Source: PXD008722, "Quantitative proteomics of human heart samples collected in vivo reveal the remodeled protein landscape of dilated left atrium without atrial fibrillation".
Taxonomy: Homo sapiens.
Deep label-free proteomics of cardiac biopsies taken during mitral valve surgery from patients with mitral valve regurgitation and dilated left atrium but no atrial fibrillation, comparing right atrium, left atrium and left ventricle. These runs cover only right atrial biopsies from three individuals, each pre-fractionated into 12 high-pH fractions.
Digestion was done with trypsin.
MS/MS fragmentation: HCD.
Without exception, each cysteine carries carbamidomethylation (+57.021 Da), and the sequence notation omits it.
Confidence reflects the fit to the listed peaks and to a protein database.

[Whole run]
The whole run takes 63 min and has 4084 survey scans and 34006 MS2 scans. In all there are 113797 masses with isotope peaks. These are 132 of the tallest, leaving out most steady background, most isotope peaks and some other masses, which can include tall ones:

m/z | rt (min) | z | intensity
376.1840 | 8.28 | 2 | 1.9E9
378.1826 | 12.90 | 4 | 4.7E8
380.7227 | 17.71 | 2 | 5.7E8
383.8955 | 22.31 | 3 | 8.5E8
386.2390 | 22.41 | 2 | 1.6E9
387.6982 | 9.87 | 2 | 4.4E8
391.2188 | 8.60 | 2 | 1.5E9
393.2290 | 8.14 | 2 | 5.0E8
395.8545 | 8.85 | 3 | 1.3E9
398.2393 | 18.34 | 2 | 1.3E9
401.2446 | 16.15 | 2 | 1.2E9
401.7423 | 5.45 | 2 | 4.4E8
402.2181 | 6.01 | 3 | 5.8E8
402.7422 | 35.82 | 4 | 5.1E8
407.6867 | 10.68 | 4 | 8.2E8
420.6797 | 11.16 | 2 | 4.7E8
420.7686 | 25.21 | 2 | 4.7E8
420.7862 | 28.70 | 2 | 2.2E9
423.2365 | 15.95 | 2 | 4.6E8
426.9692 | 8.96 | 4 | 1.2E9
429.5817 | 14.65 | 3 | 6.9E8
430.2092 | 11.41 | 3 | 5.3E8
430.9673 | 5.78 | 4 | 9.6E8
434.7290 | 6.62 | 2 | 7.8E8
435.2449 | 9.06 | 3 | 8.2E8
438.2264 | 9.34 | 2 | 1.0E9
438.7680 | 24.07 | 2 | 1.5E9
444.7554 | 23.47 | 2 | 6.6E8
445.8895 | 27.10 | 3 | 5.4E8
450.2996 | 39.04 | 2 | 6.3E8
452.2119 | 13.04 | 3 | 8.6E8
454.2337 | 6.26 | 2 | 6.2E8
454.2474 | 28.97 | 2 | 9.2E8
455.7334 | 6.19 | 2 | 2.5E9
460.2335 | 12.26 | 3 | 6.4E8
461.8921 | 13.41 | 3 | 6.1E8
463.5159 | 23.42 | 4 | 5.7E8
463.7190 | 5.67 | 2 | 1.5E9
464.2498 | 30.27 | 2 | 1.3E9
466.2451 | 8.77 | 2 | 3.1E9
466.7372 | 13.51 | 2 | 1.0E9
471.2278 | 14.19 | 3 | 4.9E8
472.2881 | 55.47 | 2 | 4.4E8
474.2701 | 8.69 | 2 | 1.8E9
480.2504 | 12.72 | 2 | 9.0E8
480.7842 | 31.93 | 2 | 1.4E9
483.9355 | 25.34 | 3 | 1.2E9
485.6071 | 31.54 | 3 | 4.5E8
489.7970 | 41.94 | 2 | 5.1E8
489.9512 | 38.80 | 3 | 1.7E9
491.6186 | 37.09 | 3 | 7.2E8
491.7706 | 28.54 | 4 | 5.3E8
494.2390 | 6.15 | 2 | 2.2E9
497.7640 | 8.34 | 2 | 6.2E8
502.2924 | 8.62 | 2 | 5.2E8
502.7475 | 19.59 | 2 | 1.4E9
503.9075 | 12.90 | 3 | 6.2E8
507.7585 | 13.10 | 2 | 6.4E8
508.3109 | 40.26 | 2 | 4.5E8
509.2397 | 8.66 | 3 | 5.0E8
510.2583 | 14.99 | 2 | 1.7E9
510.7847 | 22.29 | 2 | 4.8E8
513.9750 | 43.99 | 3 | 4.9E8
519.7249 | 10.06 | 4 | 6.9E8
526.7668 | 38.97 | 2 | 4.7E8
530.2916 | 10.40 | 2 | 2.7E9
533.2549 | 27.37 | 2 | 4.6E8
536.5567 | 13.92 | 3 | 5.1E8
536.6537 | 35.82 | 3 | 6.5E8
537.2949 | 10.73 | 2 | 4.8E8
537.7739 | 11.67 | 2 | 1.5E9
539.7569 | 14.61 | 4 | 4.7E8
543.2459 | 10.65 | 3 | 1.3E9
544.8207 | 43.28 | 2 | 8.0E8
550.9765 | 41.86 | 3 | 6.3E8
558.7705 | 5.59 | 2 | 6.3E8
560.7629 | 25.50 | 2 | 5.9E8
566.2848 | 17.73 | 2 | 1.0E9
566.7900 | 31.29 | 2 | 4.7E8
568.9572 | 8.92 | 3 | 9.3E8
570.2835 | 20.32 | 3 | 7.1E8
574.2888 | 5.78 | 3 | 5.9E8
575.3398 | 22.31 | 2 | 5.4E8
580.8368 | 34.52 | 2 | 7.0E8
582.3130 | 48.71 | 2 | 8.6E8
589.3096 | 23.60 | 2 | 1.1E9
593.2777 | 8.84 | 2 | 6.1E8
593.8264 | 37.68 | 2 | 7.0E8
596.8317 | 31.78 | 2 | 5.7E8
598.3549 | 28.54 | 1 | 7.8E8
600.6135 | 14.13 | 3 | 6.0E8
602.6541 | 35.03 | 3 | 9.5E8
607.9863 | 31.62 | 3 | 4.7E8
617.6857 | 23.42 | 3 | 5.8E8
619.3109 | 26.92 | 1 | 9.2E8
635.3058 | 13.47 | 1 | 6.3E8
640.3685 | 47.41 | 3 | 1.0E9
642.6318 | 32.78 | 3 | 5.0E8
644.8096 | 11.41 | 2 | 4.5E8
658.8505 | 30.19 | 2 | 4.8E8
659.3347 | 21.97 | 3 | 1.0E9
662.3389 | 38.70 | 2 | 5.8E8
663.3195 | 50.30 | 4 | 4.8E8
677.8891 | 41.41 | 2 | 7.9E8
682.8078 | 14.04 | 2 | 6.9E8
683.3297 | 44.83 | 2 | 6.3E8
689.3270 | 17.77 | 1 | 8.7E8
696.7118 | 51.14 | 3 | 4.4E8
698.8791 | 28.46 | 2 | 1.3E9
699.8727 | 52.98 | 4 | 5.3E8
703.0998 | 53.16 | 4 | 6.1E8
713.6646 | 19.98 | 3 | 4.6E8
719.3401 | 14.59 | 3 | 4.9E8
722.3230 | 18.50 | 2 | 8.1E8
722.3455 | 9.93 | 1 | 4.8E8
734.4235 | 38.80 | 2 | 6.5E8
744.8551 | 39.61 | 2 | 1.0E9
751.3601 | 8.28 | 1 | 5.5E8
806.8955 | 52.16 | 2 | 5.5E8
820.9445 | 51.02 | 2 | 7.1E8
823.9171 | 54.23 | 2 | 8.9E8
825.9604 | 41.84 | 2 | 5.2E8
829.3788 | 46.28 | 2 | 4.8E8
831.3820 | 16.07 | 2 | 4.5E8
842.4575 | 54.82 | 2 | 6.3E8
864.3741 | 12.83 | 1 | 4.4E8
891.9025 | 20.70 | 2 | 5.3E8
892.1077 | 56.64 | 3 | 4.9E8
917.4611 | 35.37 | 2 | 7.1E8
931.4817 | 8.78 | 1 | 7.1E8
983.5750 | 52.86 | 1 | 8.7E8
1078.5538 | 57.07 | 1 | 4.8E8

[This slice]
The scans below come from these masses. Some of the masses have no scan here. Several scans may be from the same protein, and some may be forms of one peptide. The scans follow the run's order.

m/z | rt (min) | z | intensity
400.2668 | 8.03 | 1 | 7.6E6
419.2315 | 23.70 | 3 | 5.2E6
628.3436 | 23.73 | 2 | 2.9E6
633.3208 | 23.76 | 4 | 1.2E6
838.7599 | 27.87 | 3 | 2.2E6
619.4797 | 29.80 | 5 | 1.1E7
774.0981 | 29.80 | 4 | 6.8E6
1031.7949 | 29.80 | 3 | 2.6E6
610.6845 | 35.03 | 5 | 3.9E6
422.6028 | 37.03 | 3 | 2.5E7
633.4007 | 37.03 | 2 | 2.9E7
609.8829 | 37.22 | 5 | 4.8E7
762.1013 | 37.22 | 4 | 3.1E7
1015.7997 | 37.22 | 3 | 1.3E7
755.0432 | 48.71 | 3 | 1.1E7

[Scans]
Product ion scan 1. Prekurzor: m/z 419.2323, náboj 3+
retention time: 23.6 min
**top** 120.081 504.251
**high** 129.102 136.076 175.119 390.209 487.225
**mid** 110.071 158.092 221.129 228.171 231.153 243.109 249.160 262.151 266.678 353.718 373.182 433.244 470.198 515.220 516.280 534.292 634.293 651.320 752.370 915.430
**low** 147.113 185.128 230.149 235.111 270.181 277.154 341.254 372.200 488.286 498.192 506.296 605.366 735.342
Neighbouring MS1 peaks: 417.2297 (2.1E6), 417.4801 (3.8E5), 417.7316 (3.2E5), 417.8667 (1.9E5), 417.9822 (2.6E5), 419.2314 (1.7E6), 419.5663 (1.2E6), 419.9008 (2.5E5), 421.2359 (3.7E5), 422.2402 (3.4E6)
Fragment ions: imm F = 120.081 | y4 = 504.251 | imm Y = 136.076 | y4-NH3 = 487.225 | y1 = 175.119 | y3 = 390.209 | y2 = 262.151 | y5 = 651.320 | y5-NH3 = 634.293 | y7 = 915.430 | y6 = 752.370 | b2 = 228.171 | y1-NH3 = 158.092 | y3-NH3 = 373.182 | int. IY-CO = 249.160 | int. NQ = 243.109 | b5 = 605.366 | int. IY = 277.154 | y3-H2O = 372.200 | int. KIYT = 506.296 | y6-NH3 = 735.342 | b3 = 341.254
Candidate peptides:
1. VKIYTFNQSR [high, 98%]

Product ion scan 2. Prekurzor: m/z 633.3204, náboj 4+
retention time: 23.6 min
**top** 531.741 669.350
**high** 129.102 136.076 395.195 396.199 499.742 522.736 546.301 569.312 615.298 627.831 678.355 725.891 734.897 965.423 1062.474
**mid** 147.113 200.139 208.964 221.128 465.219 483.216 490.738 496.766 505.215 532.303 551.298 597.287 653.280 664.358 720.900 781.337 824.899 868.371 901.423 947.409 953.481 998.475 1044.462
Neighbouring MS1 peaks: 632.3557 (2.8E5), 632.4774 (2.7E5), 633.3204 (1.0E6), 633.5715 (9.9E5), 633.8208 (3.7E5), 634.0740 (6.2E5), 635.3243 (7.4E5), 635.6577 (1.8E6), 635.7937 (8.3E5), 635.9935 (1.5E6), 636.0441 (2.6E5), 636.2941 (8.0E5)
Fragment ions: y9(2+) = 531.741 | b12-H2O(2+) = 669.350 | b12(2+) = 678.355 | y8 = 965.423 | b10(2+) = 546.301 | y1-H2O = 129.102 | b13(2+) = 734.897 | b13-H2O(2+) = 725.891 | y9-CH4SO(2+) = 499.742 | b11(2+) = 627.831 | imm Y = 136.076 | y9 = 1062.474 | y3 = 395.195 | y9-H2O(2+) = 522.736 | y8-CH4SO = 901.423 | b9(2+) = 496.766 | y7 = 868.371 | y1 = 147.113 | y8-H2O = 947.409 | y14-H2O(2+) = 824.899 | y9-CH4SO = 998.475 | y5 = 653.280 | y6 = 781.337 | y8(2+) = 483.216 | y9-H2O = 1044.462 | b2 = 200.139
Candidate peptides:
1. AKGQPREPQVYTLPPSQEEM[Oxidation]TK [high, 99%]

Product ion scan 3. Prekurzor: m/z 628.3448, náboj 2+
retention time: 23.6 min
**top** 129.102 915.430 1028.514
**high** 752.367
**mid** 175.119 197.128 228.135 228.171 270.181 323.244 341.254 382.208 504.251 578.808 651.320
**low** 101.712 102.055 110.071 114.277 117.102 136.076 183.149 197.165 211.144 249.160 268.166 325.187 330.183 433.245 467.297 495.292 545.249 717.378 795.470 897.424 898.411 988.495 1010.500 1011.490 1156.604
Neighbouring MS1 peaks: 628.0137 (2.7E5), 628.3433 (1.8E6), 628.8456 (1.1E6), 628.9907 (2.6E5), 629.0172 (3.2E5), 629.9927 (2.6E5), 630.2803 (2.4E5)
The same neutral mass as scan 1, in a different charge state and at about the same time. Recurring here: that scan's b2, b3, y1, y4, y5, y6 and y7.
Fragment ions: y8 = 1028.514 | y7 = 915.430 | y6 = 752.367 | b2 = 228.171 | b3 = 341.254 | y5 = 651.320 | y9(2+) = 578.808 | y4 = 504.251 | y1 = 175.119 | b3-H2O = 323.244 | y7-NH3 = 898.411 | y8-H2O = 1010.500 | y7-H2O = 897.424 | y8-NH3 = 1011.490 | imm Y = 136.076 | y9 = 1156.604 | b2-NH3 = 211.144
Candidate peptides:
1. VKIYTFNQSR [high, 99%]

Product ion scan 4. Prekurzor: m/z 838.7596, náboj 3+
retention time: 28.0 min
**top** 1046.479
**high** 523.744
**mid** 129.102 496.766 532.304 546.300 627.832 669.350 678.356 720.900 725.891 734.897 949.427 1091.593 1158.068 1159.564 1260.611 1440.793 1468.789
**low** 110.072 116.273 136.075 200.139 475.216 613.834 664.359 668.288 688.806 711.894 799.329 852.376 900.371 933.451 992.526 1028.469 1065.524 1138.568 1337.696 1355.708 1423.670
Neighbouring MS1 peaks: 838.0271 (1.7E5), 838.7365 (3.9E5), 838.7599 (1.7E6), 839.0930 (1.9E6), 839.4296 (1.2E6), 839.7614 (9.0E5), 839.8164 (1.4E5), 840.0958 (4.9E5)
Compared with scan 2, this peptide measures about 16.00 Da lighter. The peaks in common include that scan's b2, b9(2+), b10(2+), b11(2+), b12(2+) and b13(2+). Moved by the same mass, divided by the ion's charge: scan 2's y7 to 852.376, y8 to 949.427, y8(2+) to 475.216, y9 to 1046.479, y9(2+) to 523.744.
Fragment ions: y9 = 1046.479 | y9(2+) = 523.744 | b12-H2O(2+) = 669.350 | y8 = 949.427 | b12(2+) = 678.356 | b13 = 1468.789 | b10(2+) = 546.300 | y1-H2O = 129.102 | b13(2+) = 734.897 | b13-H2O(2+) = 725.891 | b11(2+) = 627.832 | y11 = 1260.611 | y10 = 1159.564 | b9(2+) = 496.766 | b10 = 1091.593 | a13 = 1440.793 | y20(2+) = 1158.068 | y7 = 852.376 | y18(2+) = 1065.524 | y12 = 1423.670 | imm Y = 136.075 | b2 = 200.139 | b9 = 992.526 | int. PPSQEE = 668.288 | y9-H2O = 1028.469 | y8(2+) = 475.216 | b12-H2O = 1337.696 | b12 = 1355.708
Candidate peptides:
1. AKGQPREPQVYTLPPSQEEMTK [fairly high, 90%]

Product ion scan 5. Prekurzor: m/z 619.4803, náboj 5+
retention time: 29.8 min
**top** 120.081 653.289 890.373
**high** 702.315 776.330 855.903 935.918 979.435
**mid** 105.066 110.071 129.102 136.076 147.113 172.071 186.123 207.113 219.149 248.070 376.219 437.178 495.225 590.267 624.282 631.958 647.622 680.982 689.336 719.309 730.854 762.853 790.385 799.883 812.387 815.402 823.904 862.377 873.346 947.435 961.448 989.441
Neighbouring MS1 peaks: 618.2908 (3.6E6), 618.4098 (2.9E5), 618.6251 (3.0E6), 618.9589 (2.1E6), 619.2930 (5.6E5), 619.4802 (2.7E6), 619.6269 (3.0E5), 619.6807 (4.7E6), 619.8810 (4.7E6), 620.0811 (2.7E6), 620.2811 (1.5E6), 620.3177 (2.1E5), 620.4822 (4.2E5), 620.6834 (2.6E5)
Fragment ions: imm F = 120.081 | b7 = 890.373 | y16(3+) = 653.289 | y17(3+) = 702.315 | y14(2+) = 855.903 | y16(2+) = 979.435 | b6 = 776.330 | y15(2+) = 935.918 | b5 = 719.309 | y1-H2O = 129.102 | b8(2+) = 495.225 | y15(3+) = 624.282 | b4 = 590.267 | b8 = 989.441 | y14-CH4SO(2+) = 823.904 | y11(2+) = 689.336 | y16-CH4SO(2+) = 947.435 | b7-NH3(2+) = 437.178 | y1 = 147.113 | y12(2+) = 762.853 | a8 = 961.448 | b7-NH3 = 873.346 | imm H = 110.071 | int. GN = 172.071 | y12-CH4SO(2+) = 730.854 | y6 = 790.385 | y3 = 376.219 | int. SC = 248.070 | a7 = 862.377 | y13(2+) = 812.387 | imm Y = 136.076
Candidate peptides:
1. SRW[Dioxidation]QEGNVFSCSVM[Oxidation]HEALHNHYTQK [fairly high, 85%]

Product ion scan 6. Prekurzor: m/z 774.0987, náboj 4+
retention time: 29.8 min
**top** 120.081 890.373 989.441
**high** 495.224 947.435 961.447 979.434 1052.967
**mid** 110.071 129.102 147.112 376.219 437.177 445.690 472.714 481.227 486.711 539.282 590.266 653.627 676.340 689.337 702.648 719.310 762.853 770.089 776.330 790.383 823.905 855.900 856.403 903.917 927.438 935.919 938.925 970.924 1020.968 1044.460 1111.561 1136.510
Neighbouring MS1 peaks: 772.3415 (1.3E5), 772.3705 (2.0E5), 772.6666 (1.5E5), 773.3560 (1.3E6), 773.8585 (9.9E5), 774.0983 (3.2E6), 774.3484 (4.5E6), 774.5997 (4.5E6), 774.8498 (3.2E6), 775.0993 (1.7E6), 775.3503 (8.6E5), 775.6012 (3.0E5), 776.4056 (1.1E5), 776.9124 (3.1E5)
Same neutral mass as scan 5, at another charge and at about the same time. The peaks in common include that scan's y1, y3, y6, y11(2+), y12(2+), y14(2+), y15(2+) and y16(2+).
Fragment ions: b7 = 890.373 | imm F = 120.081 | b8 = 989.441 | y16(2+) = 979.434 | y17(2+) = 1052.967 | b8(2+) = 495.224 | y16-CH4SO(2+) = 947.435 | a8 = 961.447 | y17-CH4SO(2+) = 1020.968 | b6 = 776.330 | b7(2+) = 445.690 | y15(2+) = 935.919 | b5 = 719.310 | b7-NH3(2+) = 437.177 | y3 = 376.219 | y17-NH3(2+) = 1044.460 | y7 = 927.438 | y16-NH3(2+) = 970.924 | y14(2+) isotope = 856.403 | y12(2+) = 762.853 | y5 = 676.340 | y6 = 790.383 | y14(2+) = 855.900 | b9 = 1136.510 | y15-CH4SO(2+) = 903.917 | b4 = 590.266 | y4 = 539.282 | y9 = 1111.561 | imm H = 110.071 | y11(2+) = 689.337 | b8-NH3(2+) = 486.711 | y1 = 147.112 | y14-CH4SO(2+) = 823.905 | y1-H2O = 129.102
Candidate peptides:
1. SRW[Dioxidation]QEGNVFSCSVM[Oxidation]HEALHNHYTQK [fairly high, 85%]

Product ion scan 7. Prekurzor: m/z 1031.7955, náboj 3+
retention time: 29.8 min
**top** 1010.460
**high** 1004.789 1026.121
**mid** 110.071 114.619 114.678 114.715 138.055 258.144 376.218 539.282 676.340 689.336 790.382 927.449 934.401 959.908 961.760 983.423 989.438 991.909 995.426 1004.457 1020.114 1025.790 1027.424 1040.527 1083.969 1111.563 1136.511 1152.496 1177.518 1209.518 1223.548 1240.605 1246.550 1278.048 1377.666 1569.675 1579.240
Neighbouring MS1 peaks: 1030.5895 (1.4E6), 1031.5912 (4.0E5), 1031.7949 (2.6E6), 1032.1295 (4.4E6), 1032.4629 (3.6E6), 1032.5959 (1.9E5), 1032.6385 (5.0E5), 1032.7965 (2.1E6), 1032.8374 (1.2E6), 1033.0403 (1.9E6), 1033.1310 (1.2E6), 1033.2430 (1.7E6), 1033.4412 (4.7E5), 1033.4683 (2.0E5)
The same neutral mass as scan 5, in a different charge state and at about the same time. Shared peaks include that scan's b8, y3, y6 and y11(2+).
Fragment ions: parent-CH4SO(3+) = 1010.460 | parent-NH3(3+) = 1026.121 | b8 = 989.438 | y3 = 376.218 | parent-H2O(3+) = 1025.790 | y7 = 927.449 | y9 = 1111.563 | y4 = 539.282 | y6 = 790.382 | b16(2+) = 991.909 | b17(2+) = 1027.424 | b18(2+) = 1083.969 | b9 = 1136.511 | b20(2+) = 1209.518 | y10 = 1240.605 | y5 = 676.340 | y11(2+) = 689.336 | imm H = 110.071 | y11 = 1377.666 | y8 = 1040.527 | b21(2+) = 1278.048 | b13 = 1569.675 | b19(2+) = 1152.496 | b10 = 1223.548 | y2-NH3 = 258.144
Candidate peptides:
1. SRW[Dioxidation]QEGNVFSCSVM[Oxidation]HEALHNHYTQK [medium, 80%]

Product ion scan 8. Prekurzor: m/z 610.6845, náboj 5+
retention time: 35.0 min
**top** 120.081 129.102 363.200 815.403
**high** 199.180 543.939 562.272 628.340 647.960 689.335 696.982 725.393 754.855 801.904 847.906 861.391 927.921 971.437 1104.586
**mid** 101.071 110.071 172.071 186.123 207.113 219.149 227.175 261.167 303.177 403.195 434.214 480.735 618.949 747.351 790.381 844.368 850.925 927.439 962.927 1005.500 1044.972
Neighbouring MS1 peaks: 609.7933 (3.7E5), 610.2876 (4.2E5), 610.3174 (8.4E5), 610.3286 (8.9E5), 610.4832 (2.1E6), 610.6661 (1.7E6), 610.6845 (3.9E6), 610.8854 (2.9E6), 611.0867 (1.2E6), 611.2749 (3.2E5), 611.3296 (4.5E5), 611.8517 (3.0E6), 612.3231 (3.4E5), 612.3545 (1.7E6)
Fragment ions: imm F = 120.081 | y1-H2O = 129.102 | y16(2+) = 971.437 | y14(2+) = 847.906 | y16(3+) = 647.960 | y17(3+) = 696.982 | y12(2+) = 754.855 | y15(2+) = 927.921 | b4 = 562.272 | y11(2+) = 689.335 | b7-H2O = 844.368 | imm H = 110.071 | y17(2+) = 1044.972 | y15(3+) = 618.949 | y6 = 790.381 | imm Q = 101.071 | y16-NH3(2+) = 962.927 | b3 = 434.214 | y7 = 927.439
Candidate peptides:
1. SRW[Trp->Kynurenin]QEGNVFSCSVMHEALHNHYTQK [low, 40%]

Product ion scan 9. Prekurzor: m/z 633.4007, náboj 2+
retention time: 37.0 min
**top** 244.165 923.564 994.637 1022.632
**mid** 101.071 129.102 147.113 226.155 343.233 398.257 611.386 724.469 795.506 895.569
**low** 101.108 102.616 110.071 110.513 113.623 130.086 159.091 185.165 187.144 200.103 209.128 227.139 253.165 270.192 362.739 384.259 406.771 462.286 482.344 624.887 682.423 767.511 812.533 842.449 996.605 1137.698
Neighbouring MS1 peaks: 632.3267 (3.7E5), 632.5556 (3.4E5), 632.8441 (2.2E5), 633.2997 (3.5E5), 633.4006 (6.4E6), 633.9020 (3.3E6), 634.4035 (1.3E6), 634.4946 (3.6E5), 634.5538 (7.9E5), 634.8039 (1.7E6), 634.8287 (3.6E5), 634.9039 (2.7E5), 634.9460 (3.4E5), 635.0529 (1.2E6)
Fragment ions: y2 = 244.165 | a9 = 994.637 | b8 = 923.564 | b9 = 1022.632 | b7 = 795.506 | y2-H2O = 226.155 | y1-H2O = 129.102 | b6 = 724.469 | y1 = 147.113 | b5 = 611.386 | a8 = 895.569 | b7(2+) = 398.257 | imm Q = 101.071 | y3 = 343.233 | int. AQ = 200.103 | b2-NH3 = 253.165 | b8(2+) = 462.286 | y1-NH3 = 130.086 | imm K = 101.108 | b6(2+) = 362.739 | y9 = 996.605 | parent-NH3(2+) = 624.887 | b4 = 482.344 | a7 = 767.511 | b2 = 270.192 | y2-NH3 = 227.139
Candidate peptides:
1. LRLVEIAQVPK [high, 99%]

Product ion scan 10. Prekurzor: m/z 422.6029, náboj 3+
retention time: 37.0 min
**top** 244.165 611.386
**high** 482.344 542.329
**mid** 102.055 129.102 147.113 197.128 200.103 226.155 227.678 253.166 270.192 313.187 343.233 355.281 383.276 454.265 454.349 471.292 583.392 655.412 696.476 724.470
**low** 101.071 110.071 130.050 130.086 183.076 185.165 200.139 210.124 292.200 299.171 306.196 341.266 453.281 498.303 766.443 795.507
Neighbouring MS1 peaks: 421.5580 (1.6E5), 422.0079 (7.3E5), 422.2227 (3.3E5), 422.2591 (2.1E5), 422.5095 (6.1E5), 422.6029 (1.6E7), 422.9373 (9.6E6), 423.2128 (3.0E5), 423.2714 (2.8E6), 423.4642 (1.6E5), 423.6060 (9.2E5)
The same neutral mass as scan 9, in a different charge state and at about the same time. Recurring here: scan 9's b2, b4, b5, b6, b7, y1, y2 and y3.
Fragment ions: b5 = 611.386 | y2 = 244.165 | y5 = 542.329 | b4 = 482.344 | a5 = 583.392 | b6 = 724.470 | int. AQ = 200.103 | b3 = 383.276 | y3 = 343.233 | b2 = 270.192 | a4 = 454.349 | imm E = 102.055 | y6 = 655.412 | b2-NH3 = 253.166 | y4-NH3 = 454.265 | y1 = 147.113 | y2-H2O = 226.155 | y1-H2O = 129.102 | y4 = 471.292 | int. IAQ = 313.187 | int. VP = 197.128 | a6 = 696.476 | a3 = 355.281 | imm Q = 101.071 | int. AQV = 299.171 | y1-NH3 = 130.086 | b7 = 795.507 | b5(2+) = 306.196 | b8-H2O(2+) = 453.281 | y7-H2O = 766.443 | int. RLVE = 498.303
Candidate peptides:
1. LRLVEIAQVPK [high, 99%]

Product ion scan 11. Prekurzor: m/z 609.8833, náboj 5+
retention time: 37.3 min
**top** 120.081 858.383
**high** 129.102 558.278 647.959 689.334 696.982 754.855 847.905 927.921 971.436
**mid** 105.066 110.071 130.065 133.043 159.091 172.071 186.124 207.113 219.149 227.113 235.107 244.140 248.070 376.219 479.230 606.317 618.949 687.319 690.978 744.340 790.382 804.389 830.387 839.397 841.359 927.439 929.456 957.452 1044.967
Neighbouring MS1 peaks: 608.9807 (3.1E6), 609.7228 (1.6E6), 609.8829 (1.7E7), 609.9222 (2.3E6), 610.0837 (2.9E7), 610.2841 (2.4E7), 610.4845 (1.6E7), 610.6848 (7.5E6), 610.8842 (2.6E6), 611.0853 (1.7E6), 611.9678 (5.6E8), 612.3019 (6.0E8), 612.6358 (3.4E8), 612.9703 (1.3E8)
Compared with scan 5, this peptide measures about 47.99 Da lighter. Recurring here: that scan's y3, y6 and y11(2+).
Fragment ions: imm F = 120.081 | b7 = 858.383 | y14(2+) = 847.905 | y1-H2O = 129.102 | y16(2+) = 971.436 | y16(3+) = 647.959 | b4 = 558.278 | y12(2+) = 754.855 | y15(2+) = 927.921 | y17(3+) = 696.982 | y11(2+) = 689.334 | b5 = 687.319 | b8 = 957.452 | b6 = 744.340 | y15(3+) = 618.949 | imm H = 110.071 | int. FS-CO = 207.113 | b8(2+) = 479.230 | y13(2+) = 804.389 | a8 = 929.456 | b2-NH3 = 227.113 | y6 = 790.382 | b7-NH3 = 841.359 | y17(2+) = 1044.967 | b2 = 244.140 | y7 = 927.439 | int. GN = 172.071 | y3 = 376.219 | int. SC = 248.070 | imm W = 159.091 | a7 = 830.387 | y14-NH3(2+) = 839.397 | imm C(cam) = 133.043 | int. FS = 235.107
Candidate peptides:
1. SRWQEGNVFSCSVMHEALHNHYTQK [high, 99%]

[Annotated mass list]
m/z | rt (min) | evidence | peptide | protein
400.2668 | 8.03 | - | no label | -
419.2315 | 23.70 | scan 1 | VKIYTFNQSR | UGP2
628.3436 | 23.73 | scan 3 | VKIYTFNQSR | UGP2
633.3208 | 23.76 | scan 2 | AKGQPREPQVYTLPPSQEEM[Oxidation]TK | IGHG4
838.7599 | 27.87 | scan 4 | AKGQPREPQVYTLPPSQEEMTK | IGHG4
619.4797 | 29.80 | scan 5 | SRW[Dioxidation]QEGNVFSCSVM[Oxidation]HEALHNHYTQK | IGHG4
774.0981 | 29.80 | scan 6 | SRW[Dioxidation]QEGNVFSCSVM[Oxidation]HEALHNHYTQK | IGHG4
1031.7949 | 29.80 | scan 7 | SRW[Dioxidation]QEGNVFSCSVM[Oxidation]HEALHNHYTQK (uncertain) | IGHG4, if the peptide is right
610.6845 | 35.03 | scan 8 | SRW[Trp->Kynurenin]QEGNVFSCSVMHEALHNHYTQK (only a guess) | IGHG4, if the peptide is right
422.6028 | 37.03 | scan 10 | LRLVEIAQVPK | UGP2
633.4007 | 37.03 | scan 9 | LRLVEIAQVPK | UGP2
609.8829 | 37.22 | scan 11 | SRWQEGNVFSCSVMHEALHNHYTQK | IGHG4
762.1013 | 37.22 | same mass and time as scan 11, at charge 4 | SRWQEGNVFSCSVMHEALHNHYTQK | IGHG4
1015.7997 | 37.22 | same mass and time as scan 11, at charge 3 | SRWQEGNVFSCSVMHEALHNHYTQK | IGHG4
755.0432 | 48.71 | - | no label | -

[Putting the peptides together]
- Scans 1, 3, 9 and 10: 2 peptides of UTP--glucose-1-phosphate uridylyltransferase (UGP2, Q16851). These scans cover residues 183-192 and 302-312 of its 508 residues.
- Scans 2, 4, 5, 6 and 11: 2 peptides of Immunoglobulin heavy constant gamma 4 (IGHG4, P01861). These scans cover residues 219-240 and 295-319 of its 396 residues. Scans 7 and 8 may belong here too.